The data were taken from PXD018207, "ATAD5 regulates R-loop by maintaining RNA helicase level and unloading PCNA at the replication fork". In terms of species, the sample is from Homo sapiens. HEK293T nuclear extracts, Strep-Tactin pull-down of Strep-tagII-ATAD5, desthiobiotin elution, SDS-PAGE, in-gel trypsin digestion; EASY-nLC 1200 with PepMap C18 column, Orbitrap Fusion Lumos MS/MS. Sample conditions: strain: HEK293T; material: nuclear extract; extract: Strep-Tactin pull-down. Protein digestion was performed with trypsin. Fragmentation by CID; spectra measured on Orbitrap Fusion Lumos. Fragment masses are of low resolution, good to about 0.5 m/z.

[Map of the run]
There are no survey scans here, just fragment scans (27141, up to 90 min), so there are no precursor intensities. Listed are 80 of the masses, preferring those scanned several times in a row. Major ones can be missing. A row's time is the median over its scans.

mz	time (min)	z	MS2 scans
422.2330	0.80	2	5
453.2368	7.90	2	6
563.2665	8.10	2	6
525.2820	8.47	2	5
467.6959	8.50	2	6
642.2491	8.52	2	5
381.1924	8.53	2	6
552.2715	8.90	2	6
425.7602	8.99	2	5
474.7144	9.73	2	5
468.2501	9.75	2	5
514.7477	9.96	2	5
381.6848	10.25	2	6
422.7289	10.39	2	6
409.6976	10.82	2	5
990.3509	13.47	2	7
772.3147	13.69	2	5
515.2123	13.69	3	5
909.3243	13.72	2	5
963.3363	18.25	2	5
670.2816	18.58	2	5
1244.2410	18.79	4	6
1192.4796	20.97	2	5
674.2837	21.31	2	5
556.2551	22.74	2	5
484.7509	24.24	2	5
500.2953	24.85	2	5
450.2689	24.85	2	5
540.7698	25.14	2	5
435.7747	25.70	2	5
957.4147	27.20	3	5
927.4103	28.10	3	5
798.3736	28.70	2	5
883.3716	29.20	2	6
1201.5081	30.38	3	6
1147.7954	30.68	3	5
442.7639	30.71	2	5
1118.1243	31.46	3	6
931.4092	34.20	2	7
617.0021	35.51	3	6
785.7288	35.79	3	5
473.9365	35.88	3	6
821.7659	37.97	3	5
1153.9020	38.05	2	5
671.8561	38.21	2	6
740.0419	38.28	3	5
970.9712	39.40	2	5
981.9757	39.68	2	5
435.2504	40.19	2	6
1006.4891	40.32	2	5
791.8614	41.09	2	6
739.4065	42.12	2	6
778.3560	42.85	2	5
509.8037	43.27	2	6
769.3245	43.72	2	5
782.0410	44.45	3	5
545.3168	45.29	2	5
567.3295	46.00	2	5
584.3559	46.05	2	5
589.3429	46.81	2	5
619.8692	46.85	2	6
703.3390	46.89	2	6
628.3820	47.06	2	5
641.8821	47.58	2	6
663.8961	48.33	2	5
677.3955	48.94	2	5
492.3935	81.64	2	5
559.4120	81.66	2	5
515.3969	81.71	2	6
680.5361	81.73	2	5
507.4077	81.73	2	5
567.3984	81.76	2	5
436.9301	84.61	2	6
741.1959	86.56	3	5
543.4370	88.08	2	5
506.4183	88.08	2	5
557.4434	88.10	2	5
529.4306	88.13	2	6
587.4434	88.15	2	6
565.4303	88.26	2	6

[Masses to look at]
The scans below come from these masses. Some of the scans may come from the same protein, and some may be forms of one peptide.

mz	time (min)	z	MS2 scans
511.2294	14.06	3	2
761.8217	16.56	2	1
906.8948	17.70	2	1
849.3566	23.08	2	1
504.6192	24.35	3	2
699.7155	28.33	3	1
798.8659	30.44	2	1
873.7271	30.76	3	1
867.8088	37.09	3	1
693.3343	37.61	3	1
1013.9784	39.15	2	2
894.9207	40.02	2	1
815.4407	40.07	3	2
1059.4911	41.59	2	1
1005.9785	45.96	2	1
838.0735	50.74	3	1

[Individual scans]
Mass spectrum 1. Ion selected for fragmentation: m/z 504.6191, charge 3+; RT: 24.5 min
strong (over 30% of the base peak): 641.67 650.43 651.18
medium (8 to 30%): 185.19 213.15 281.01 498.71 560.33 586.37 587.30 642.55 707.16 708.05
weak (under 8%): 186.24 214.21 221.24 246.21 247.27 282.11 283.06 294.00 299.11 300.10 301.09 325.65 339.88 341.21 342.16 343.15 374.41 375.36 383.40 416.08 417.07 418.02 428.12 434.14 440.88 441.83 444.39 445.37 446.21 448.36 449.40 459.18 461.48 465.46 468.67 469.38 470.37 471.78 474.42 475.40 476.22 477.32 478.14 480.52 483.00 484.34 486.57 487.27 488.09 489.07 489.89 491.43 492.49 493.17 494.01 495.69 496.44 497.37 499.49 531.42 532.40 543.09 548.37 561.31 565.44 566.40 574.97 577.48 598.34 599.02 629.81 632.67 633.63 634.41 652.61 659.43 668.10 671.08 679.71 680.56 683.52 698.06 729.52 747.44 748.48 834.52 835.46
Likeliest peptide: VLQSHISDTSVVVK 0.99
Source protein: Keratin, type II cuticular Hb6 (KRT86, O43790) (or a close relative), a common contaminant
What each peak is:
246.21 y2
444.39 y4
531.42 y5
834.52 y8
474.42 y9++
586.37 y11++
650.43 y12++
707.16 y13++
213.15 b2
341.21 b3
565.44 b5
383.40 b7++
440.88 b8++
491.43 b9++
641.67 y12-H2O++
185.19 a2
498.71 parent-H2O+++
532.40 y5 13C
835.46 y8 13C

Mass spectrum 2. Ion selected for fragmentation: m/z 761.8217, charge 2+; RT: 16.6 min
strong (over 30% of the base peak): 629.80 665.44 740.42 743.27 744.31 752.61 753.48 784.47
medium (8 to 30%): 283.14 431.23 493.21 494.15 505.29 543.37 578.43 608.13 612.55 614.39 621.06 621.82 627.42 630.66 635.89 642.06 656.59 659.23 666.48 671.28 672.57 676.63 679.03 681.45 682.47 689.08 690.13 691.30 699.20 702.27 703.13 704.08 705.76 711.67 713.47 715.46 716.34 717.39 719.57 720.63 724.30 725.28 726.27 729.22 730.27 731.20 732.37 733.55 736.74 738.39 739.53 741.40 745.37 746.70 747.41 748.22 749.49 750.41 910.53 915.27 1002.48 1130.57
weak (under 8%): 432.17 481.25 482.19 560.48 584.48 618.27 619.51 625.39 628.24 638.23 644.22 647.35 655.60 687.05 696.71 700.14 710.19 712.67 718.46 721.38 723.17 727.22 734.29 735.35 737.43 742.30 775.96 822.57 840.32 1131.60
Likeliest peptide: TYQQSC[+47.9847]VSSC[+57.0215]RR 0.90
Source protein: Keratin-associated protein 11-1 (KRTAP11-1, Q8IUC1) (or a close relative), a common contaminant
What each peak is:
578.43 y4
665.44 y5
915.27 y7
1002.48 y8
1130.57 y9
629.80 y10++
608.13 b5
647.35 y5-H2O
840.32 b7-H2O
752.61 parent-H2O++
666.48 y5 13C
1131.60 y9 13C

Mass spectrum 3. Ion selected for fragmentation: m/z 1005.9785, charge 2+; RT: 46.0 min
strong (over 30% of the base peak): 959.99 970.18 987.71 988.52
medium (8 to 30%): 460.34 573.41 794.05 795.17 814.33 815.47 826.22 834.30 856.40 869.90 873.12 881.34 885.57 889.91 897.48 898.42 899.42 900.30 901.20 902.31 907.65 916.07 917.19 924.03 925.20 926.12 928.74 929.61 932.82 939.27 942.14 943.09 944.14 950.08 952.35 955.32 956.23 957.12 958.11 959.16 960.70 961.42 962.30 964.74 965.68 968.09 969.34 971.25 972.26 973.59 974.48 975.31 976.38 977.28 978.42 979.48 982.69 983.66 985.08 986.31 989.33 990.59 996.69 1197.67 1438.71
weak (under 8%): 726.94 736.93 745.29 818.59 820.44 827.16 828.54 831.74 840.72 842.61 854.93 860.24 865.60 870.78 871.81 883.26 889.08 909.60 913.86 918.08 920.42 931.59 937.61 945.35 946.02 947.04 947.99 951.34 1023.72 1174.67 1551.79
Likeliest peptide: LDNSRDLNMDC[+47.9847]IIAEIK 0.40
Source protein: Keratin, type II cuticular Hb6 (KRT86, O43790) (or a close relative), a common contaminant, if the peptide is right
What each peak is:
460.34 y4
573.41 y5
952.35 y8
1197.67 y10
814.33 b7
1174.67 b10
1438.71 b12
1551.79 b13
820.44 y7-NH3

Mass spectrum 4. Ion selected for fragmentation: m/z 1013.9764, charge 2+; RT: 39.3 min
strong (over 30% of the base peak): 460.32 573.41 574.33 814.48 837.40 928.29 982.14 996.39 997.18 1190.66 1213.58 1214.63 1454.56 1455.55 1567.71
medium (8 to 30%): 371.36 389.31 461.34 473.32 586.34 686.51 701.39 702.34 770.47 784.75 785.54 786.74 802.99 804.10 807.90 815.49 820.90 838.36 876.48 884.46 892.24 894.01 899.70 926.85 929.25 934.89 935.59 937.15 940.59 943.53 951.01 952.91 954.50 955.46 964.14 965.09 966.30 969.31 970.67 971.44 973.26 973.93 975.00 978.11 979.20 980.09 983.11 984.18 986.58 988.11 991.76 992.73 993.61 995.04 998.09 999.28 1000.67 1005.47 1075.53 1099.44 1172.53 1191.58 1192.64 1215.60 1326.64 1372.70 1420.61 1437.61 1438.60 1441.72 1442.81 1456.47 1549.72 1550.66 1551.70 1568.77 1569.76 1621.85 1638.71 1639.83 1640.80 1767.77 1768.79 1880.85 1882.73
Likeliest peptide: LDNSRDLNM[+15.9949]DC[+47.9847]IIAEIK 0.90
Source protein: Keratin, type II cuticular Hb6 (KRT86, O43790) (or a close relative), a common contaminant
What each peak is:
389.31 y3
460.32 y4
573.41 y5
686.51 y6
837.40 y7
1099.44 y9
1213.58 y10
1326.64 y11
1441.72 y12
586.34 b5
701.39 b6
814.48 b7
1075.53 b9
1190.66 b10
1454.56 b12
1567.71 b13
1638.71 b14
1767.77 b15
1880.85 b16
1172.53 b10-H2O
1437.61 b12-NH3
1549.72 b13-H2O
1550.66 b13-NH3
461.34 y4 13C
574.33 y5 13C
702.34 b6 13C
815.49 b7 13C
838.36 y7 13C
1191.58 b10 13C
1214.63 y10 13C
1438.60 b12-NH3 13C
1442.81 y12 13C
1455.55 b12 13C
1551.70 b13-NH3 13C
1568.77 b13 13C
1639.83 b14 13C
1768.79 b15 13C

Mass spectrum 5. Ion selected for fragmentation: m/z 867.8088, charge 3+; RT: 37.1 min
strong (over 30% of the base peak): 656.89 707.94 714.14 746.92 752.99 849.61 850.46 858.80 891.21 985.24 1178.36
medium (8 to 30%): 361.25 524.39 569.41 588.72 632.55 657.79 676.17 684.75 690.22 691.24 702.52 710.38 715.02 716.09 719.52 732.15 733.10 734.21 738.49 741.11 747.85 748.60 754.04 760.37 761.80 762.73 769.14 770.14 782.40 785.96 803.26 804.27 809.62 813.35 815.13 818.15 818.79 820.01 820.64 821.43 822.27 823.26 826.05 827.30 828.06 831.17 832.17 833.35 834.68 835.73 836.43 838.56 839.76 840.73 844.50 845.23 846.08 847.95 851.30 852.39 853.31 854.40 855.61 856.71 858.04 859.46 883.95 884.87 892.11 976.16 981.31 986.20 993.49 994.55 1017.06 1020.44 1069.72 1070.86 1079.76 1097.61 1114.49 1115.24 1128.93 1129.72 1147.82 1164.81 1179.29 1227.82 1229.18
Likeliest peptide: RLYEEEIRVLQSHISDTSVVVK with an M+1 precursor 0.99
Source protein: Keratin, type II cuticular Hb6 (KRT86, O43790) (or a close relative), a common contaminant
What each peak is:
834.68 y15++
891.21 y16++
691.24 b5
883.95 b14++
985.24 b16++
656.89 b16+++
752.99 b19+++
1178.36 b20++
1227.82 b21++

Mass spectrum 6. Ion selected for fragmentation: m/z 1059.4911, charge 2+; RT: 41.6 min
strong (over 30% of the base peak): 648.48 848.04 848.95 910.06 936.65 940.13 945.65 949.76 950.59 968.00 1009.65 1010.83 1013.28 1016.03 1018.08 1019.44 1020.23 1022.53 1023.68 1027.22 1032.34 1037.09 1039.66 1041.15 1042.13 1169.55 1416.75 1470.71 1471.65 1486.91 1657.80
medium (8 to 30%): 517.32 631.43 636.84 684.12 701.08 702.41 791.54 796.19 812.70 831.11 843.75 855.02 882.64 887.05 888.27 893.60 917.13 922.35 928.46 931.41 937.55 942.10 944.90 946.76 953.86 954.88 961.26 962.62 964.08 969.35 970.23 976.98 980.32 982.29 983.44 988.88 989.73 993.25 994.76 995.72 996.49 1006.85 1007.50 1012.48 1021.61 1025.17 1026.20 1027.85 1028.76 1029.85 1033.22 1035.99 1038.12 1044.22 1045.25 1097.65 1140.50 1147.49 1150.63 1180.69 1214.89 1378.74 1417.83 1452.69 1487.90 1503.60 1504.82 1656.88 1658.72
Likeliest peptide: SGGVC[+57.0215]GPSPPC[+57.0215]ITTVSVNESL 0.60
Source protein: Keratin, type II cuticular Hb6 (KRT86, O43790) (or a close relative), a common contaminant, if the peptide is right
What each peak is:
648.48 y6
949.76 y9
1416.75 y13
1503.60 y14
1657.80 y16
702.41 b8
1169.55 b12
1470.71 b15
1656.88 b17
1452.69 b15-H2O
1417.83 y13 13C
1471.65 b15 13C
1658.72 y16 13C

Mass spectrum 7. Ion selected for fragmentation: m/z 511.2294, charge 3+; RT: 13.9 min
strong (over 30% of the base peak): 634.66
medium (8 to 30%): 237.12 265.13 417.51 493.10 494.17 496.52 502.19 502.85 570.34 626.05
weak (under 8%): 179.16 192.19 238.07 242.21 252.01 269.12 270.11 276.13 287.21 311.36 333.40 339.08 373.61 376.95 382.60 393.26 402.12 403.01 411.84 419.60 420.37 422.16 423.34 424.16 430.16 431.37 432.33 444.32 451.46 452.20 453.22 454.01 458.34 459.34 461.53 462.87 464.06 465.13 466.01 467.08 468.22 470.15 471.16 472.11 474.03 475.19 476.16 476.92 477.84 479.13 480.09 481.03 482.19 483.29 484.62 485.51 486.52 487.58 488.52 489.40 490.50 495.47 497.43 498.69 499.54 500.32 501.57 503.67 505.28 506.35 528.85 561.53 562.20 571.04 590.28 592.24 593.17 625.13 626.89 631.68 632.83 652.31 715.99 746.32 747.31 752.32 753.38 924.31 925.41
Likeliest peptide: TYQQSC[+57.0215]VSSC[+57.0215]RR 0.99
Source protein: Keratin-associated protein 11-1 (KRTAP11-1, Q8IUC1) (or a close relative), a common contaminant
What each peak is:
924.31 y7
462.87 y7++
570.34 y9++
634.66 y10++
715.99 y11++
265.13 b2
237.12 a2
493.10 a4
925.41 y7 13C

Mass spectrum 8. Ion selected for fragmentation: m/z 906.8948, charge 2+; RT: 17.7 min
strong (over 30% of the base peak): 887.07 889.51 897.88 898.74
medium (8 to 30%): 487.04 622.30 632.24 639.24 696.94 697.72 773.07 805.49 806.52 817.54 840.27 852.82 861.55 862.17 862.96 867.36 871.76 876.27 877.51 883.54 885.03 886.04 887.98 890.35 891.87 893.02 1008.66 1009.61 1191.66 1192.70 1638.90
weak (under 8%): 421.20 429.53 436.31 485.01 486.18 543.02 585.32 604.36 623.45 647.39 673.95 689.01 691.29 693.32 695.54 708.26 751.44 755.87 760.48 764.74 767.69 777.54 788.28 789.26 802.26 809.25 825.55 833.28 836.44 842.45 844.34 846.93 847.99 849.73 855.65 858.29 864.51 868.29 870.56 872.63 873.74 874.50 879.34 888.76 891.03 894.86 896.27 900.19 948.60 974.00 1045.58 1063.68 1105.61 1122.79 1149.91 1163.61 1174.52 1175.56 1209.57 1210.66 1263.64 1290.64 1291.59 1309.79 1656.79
Likeliest peptide: RTSC[+57.0215]VSNPC[+57.0215]Q[+0.9840]VTC[+57.0215]SR 0.95
Source protein: Keratin-associated protein 11-1 (KRTAP11-1, Q8IUC1) (or a close relative), a common contaminant
What each peak is:
622.30 y5
751.44 y6
1008.66 y8
1209.57 y10
1656.79 y14
805.49 b7
1191.66 b10
1638.90 b14
1105.61 y9-NH3
1192.70 y10-NH3
1291.59 y11-NH3
1045.58 b9-NH3
1174.52 b10-NH3
897.88 parent-H2O++
623.45 y5 13C
1009.61 y8 13C
1210.66 y10 13C

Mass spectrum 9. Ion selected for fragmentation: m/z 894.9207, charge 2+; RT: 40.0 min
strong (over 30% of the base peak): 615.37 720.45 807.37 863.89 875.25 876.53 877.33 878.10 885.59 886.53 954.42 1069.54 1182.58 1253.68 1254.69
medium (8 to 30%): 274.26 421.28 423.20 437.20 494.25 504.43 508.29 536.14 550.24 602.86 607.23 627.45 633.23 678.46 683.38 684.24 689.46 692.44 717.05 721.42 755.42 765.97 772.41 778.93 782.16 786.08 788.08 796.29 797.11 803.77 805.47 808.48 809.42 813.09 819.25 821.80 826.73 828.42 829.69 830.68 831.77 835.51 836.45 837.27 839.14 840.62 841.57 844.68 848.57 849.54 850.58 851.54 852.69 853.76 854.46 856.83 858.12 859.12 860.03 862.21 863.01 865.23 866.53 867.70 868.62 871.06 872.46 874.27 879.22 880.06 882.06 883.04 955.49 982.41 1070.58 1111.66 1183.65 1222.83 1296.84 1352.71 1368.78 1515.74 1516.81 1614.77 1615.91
Likeliest peptide: LC[+57.0215]YVALDFEQEM[+15.9949]VR 0.99
Source protein: Beta-actin-like protein 2 (ACTBL2, Q562R1)
What each peak is:
421.28 y3
550.24 y4
678.46 y5
807.37 y6
954.42 y7
1069.54 y8
1182.58 y9
1253.68 y10
627.45 y10++
1352.71 y11
437.20 b3
607.23 b5
720.45 b6
835.51 b7
1111.66 b9
1368.78 b11
1614.77 b13
508.29 a4
692.44 a6
274.26 y2 or b2
1515.74 y12 or b12
885.59 parent-H2O++
721.42 b6 13C
808.48 y6 13C
836.45 b7 13C
955.49 y7 13C
1070.58 y8 13C
1183.65 y9 13C
1254.69 y10 13C
1615.91 b13 13C

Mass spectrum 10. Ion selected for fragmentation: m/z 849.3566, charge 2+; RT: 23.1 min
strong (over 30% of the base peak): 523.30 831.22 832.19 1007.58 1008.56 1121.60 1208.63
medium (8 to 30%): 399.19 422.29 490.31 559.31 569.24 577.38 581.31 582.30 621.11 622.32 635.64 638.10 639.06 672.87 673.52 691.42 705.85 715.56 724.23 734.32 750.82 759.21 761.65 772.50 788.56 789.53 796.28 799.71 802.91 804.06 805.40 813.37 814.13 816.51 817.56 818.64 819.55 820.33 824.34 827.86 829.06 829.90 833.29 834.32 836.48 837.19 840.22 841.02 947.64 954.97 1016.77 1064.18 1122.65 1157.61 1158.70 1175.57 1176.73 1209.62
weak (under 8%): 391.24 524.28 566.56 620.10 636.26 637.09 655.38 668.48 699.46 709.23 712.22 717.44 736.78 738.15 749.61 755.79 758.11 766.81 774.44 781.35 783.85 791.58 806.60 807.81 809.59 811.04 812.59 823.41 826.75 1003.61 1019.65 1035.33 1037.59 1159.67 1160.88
Likeliest peptide: [+42.0106]-TSC[+57.0215]VSNPC[+57.0215]QVTC[+57.0215]SR 0.85
Source protein: Keratin-associated protein 11-1 (KRTAP11-1, Q8IUC1) (or a close relative), a common contaminant
What each peak is:
422.29 y3
523.30 y4
622.32 y5
1007.58 y8
1121.60 y9
1208.63 y10
391.24 b3
490.31 b4
577.38 b5
691.42 b6
1175.57 b10
559.31 b5-H2O
1157.61 b10-H2O
524.28 y4 13C
1008.56 y8 13C
1122.65 y9 13C
1158.70 b10-H2O 13C
1176.73 b10 13C
1209.62 y10 13C

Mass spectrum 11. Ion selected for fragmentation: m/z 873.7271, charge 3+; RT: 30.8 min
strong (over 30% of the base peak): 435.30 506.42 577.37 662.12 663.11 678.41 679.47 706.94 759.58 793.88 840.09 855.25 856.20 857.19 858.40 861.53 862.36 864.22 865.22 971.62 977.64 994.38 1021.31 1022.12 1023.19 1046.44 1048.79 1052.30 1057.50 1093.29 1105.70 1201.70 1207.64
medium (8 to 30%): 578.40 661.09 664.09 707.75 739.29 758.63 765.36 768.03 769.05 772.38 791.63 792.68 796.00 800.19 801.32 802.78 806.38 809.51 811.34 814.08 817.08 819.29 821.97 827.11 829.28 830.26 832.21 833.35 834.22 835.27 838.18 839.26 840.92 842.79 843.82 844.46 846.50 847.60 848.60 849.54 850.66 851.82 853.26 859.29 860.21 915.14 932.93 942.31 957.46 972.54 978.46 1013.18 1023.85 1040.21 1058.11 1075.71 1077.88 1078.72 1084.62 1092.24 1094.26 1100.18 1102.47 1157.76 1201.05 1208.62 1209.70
Likeliest peptide: AFSC[+57.0215]ISAC[+57.0215]GPRPGRC[+57.0215]C[+47.9847]ITAAPYR 0.90
Source protein: Keratin, type II cuticular Hb6 (KRT86, O43790) (or a close relative), a common contaminant
What each peak is:
435.30 y3
506.42 y4
577.37 y5
678.41 y6
791.63 y7
1102.47 y9
706.94 y12++
862.36 y15++
977.64 y17++
1021.31 y18++
1077.88 y19++
1157.76 y20++
1201.05 y21++
1207.64 b11
759.58 b14++
915.14 b16++
971.62 b17++
1057.50 b19++
1093.29 b20++
942.31 y16++ or y8
578.40 y5 13C
679.47 y6 13C
1208.62 b11 13C

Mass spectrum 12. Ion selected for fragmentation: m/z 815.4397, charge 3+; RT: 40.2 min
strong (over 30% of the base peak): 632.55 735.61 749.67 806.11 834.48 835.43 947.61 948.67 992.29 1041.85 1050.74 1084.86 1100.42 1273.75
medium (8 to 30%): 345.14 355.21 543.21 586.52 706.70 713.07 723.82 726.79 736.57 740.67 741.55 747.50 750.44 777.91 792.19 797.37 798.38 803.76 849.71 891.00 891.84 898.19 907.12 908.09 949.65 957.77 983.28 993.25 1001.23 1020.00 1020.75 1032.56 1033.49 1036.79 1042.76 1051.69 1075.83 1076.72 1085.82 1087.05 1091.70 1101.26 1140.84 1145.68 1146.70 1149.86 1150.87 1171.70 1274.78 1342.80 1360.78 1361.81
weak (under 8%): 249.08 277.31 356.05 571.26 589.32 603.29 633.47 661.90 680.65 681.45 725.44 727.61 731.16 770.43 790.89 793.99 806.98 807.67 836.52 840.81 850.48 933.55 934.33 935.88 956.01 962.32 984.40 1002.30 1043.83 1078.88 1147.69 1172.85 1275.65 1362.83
Relative to scan 1, this peptide measures about 932.46 Da heavier. Recurring here: that scan's y8 and y11++. Moved by the same mass, divided by the ion's charge: that scan's b2 to 1145.68 (b9 here), b3 to 1273.75 (b10 here), b7++ to 849.71 (b14++ here), b8++ to 907.12 (b15++ here), b9++ to 957.77 (b16++ here).
Likeliest peptide: LYEEEIRVLQSHISDTSVVVK 0.99
Source protein: Keratin, type II cuticular Hb6 (KRT86, O43790) (or a close relative), a common contaminant
What each peak is:
632.55 y6
747.50 y7
834.48 y8
947.61 y9
543.21 y10++
1171.70 y11
586.52 y11++
891.00 y16++
1020.00 y18++
1084.86 y19++
277.31 b2
933.55 b7
1032.56 b8
1145.68 b9
1273.75 b10
1360.78 b11
749.67 b12++
806.11 b13++
849.71 b14++
907.12 b15++
957.77 b16++
1001.23 b17++
1050.74 b18++
1100.42 b19++
1149.86 b20++
1075.83 y19-H2O++
1342.80 b11-H2O
740.67 b12-H2O++
898.19 b15-H2O++
992.29 b17-H2O++
1140.84 b20-H2O++
633.47 y6 13C
835.43 y8 13C
948.67 y9 13C
1033.49 b8 13C
1172.85 y11 13C
1274.78 b10 13C
1361.81 b11 13C

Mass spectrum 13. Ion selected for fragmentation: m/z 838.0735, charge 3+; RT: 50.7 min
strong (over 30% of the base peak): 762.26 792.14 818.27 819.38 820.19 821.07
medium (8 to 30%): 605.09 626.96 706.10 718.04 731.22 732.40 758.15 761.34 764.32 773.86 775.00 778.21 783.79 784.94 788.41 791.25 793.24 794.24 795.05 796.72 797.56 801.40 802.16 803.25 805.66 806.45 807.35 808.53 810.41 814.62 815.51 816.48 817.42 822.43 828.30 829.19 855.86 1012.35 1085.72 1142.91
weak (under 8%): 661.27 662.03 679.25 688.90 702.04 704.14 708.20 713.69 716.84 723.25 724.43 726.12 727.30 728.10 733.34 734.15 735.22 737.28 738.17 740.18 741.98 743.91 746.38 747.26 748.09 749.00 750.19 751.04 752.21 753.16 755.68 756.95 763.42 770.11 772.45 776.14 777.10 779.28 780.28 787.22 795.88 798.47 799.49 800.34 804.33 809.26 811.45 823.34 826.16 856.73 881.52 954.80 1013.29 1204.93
Likeliest peptide: DLNM[+15.9949]DC[+57.0215]IIAEIKAQYDDIVTR 0.90
Source protein: Keratin, type II cuticular Hb6 (KRT86, O43790) (or a close relative), a common contaminant
What each peak is:
881.52 y7
761.34 y13++
818.27 y14++
1012.35 y17++
1085.72 y18++
1142.91 y19++
762.26 y19+++
605.09 y10++ or b5

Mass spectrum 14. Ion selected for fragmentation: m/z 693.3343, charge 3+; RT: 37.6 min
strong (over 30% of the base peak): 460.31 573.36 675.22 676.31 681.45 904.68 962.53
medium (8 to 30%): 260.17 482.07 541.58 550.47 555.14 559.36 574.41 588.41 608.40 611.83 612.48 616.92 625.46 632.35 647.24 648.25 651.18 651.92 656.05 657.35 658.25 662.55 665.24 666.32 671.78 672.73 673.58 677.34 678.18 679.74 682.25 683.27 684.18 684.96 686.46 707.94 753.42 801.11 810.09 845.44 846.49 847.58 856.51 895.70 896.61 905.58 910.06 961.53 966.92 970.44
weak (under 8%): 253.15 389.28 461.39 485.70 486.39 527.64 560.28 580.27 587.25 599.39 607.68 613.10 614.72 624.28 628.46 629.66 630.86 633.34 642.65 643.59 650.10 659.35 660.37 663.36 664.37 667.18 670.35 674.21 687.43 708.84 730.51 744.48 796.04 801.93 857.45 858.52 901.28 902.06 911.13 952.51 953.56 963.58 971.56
Relative to scan 4, this peptide measures about 51.04 Da heavier. Recurring here: that scan's y3, y4, y5 and y6.
Likeliest peptide: [+42.0106]-LDNSRDLNM[+15.9949]DC[+57.0215]IIAEIK 0.75
Source protein: Keratin, type II cuticular Hb6 (KRT86, O43790) (or a close relative), a common contaminant, if the peptide is right
What each peak is:
260.17 y2
389.28 y3
460.31 y4
573.36 y5
686.46 y6
846.49 y7
961.53 y8
611.83 y10++
847.58 y14++
904.68 y15++
628.46 b5
856.51 b7
970.44 b8
485.70 b8++
559.36 b9++
616.92 b10++
753.42 b12++
810.09 b13++
845.44 b14++
910.06 b15++
966.92 b16++
253.15 b2-H2O
952.51 b8-H2O
461.39 y4 13C
574.41 y5 13C
687.43 y6 13C
857.45 b7 13C
971.56 b8 13C

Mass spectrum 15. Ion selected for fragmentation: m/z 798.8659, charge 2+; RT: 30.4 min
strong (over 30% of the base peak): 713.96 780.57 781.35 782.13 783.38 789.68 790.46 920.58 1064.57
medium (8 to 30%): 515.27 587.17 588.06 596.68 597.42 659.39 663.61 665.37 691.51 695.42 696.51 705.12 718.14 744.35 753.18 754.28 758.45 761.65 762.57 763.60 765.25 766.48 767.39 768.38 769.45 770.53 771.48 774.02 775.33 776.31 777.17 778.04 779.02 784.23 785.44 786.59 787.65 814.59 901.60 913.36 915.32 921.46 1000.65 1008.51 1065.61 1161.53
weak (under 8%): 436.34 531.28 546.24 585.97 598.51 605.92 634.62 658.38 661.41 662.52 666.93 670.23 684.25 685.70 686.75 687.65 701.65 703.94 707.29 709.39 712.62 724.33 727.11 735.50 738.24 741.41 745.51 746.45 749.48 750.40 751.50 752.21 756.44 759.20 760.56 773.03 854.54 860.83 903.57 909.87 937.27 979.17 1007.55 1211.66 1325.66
Likeliest peptide: unknown

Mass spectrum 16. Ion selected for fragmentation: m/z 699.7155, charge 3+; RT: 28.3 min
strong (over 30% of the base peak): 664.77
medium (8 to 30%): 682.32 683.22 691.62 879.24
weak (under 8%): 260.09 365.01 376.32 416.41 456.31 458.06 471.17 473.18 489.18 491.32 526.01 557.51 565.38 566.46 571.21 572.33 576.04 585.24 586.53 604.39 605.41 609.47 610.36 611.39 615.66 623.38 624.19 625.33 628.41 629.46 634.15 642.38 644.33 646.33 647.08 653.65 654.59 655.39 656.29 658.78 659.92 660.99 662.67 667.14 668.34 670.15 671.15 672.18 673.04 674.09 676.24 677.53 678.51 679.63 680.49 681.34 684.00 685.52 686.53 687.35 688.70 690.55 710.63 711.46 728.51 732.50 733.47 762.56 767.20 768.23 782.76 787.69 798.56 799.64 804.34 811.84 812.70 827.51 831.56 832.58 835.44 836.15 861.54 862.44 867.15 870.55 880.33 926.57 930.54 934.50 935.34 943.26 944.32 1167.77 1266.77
Compared with scan 1, this peptide measures about 585.29 Da heavier. The peaks in common include scan 1's b5. Shifted by that mass, divided by the ion's charge: scan 1's y2 to 831.56 (y7 here), y9++ to 767.20 (y14++ here), y11++ to 879.24 (y16++ here), y12++ to 943.26 (y17++ here).
Likeliest peptide: VLQSHISDTSVVVKLDNSR 0.99
Source protein: Keratin, type II cuticular Hb6 (KRT86, O43790) (or a close relative), a common contaminant
What each peak is:
604.39 y5
732.50 y6
831.56 y7
930.54 y8
609.47 y11++
710.63 y13++
767.20 y14++
835.44 y15++
879.24 y16++
943.26 y17++
565.38 b5
678.51 b6
861.54 b16++
605.41 y5 13C
733.47 y6 13C
832.58 y7 13C

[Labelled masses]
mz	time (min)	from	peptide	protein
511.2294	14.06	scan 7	TYQQSC[+57.0215]VSSC[+57.0215]RR	KRTAP11-1 (or a close relative), a contaminant
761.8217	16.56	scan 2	TYQQSC[+47.9847]VSSC[+57.0215]RR	KRTAP11-1 (or a close relative), a contaminant
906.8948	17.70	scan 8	RTSC[+57.0215]VSNPC[+57.0215]Q[+0.9840]VTC[+57.0215]SR	KRTAP11-1 (or a close relative), a contaminant
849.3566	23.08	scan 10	[+42.0106]-TSC[+57.0215]VSNPC[+57.0215]QVTC[+57.0215]SR	KRTAP11-1 (or a close relative), a contaminant
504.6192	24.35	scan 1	VLQSHISDTSVVVK	KRT86 (or a close relative), a contaminant
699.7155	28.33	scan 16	VLQSHISDTSVVVKLDNSR	KRT86 (or a close relative), a contaminant
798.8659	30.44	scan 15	not assigned	-
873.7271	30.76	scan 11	AFSC[+57.0215]ISAC[+57.0215]GPRPGRC[+57.0215]C[+47.9847]ITAAPYR	KRT86 (or a close relative), a contaminant
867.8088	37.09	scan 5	RLYEEEIRVLQSHISDTSVVVK with an M+1 precursor	KRT86 (or a close relative), a contaminant
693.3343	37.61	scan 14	[+42.0106]-LDNSRDLNM[+15.9949]DC[+57.0215]IIAEIK (uncertain)	KRT86 (or a close relative), a contaminant, if the peptide is right
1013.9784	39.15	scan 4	LDNSRDLNM[+15.9949]DC[+47.9847]IIAEIK	KRT86 (or a close relative), a contaminant
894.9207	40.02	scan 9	LC[+57.0215]YVALDFEQEM[+15.9949]VR	ACTBL2
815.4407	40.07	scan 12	LYEEEIRVLQSHISDTSVVVK	KRT86 (or a close relative), a contaminant
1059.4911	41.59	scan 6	SGGVC[+57.0215]GPSPPC[+57.0215]ITTVSVNESL (uncertain)	KRT86 (or a close relative), a contaminant, if the peptide is right
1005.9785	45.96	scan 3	LDNSRDLNMDC[+47.9847]IIAEIK (only a guess)	KRT86 (or a close relative), a contaminant, if the peptide is right
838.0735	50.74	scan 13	DLNM[+15.9949]DC[+57.0215]IIAEIKAQYDDIVTR	KRT86 (or a close relative), a contaminant

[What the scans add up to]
- Scans 1, 4, 5, 11, 12, 13 and 16: 7 peptides of Keratin, type II cuticular Hb6 (KRT86, O43790), a common contaminant. These scans cover residues 11-33 and 241-288 of its 486 residues. 6 of the peptides could also come from a close relative. Scans 3, 6 and 14 may belong here too.
- Scans 2, 7, 8 and 10: 3 peptides of Keratin-associated protein 11-1 (KRTAP11-1, Q8IUC1), a common contaminant. These scans cover residues 73-87 and 150-161 of its 163 residues.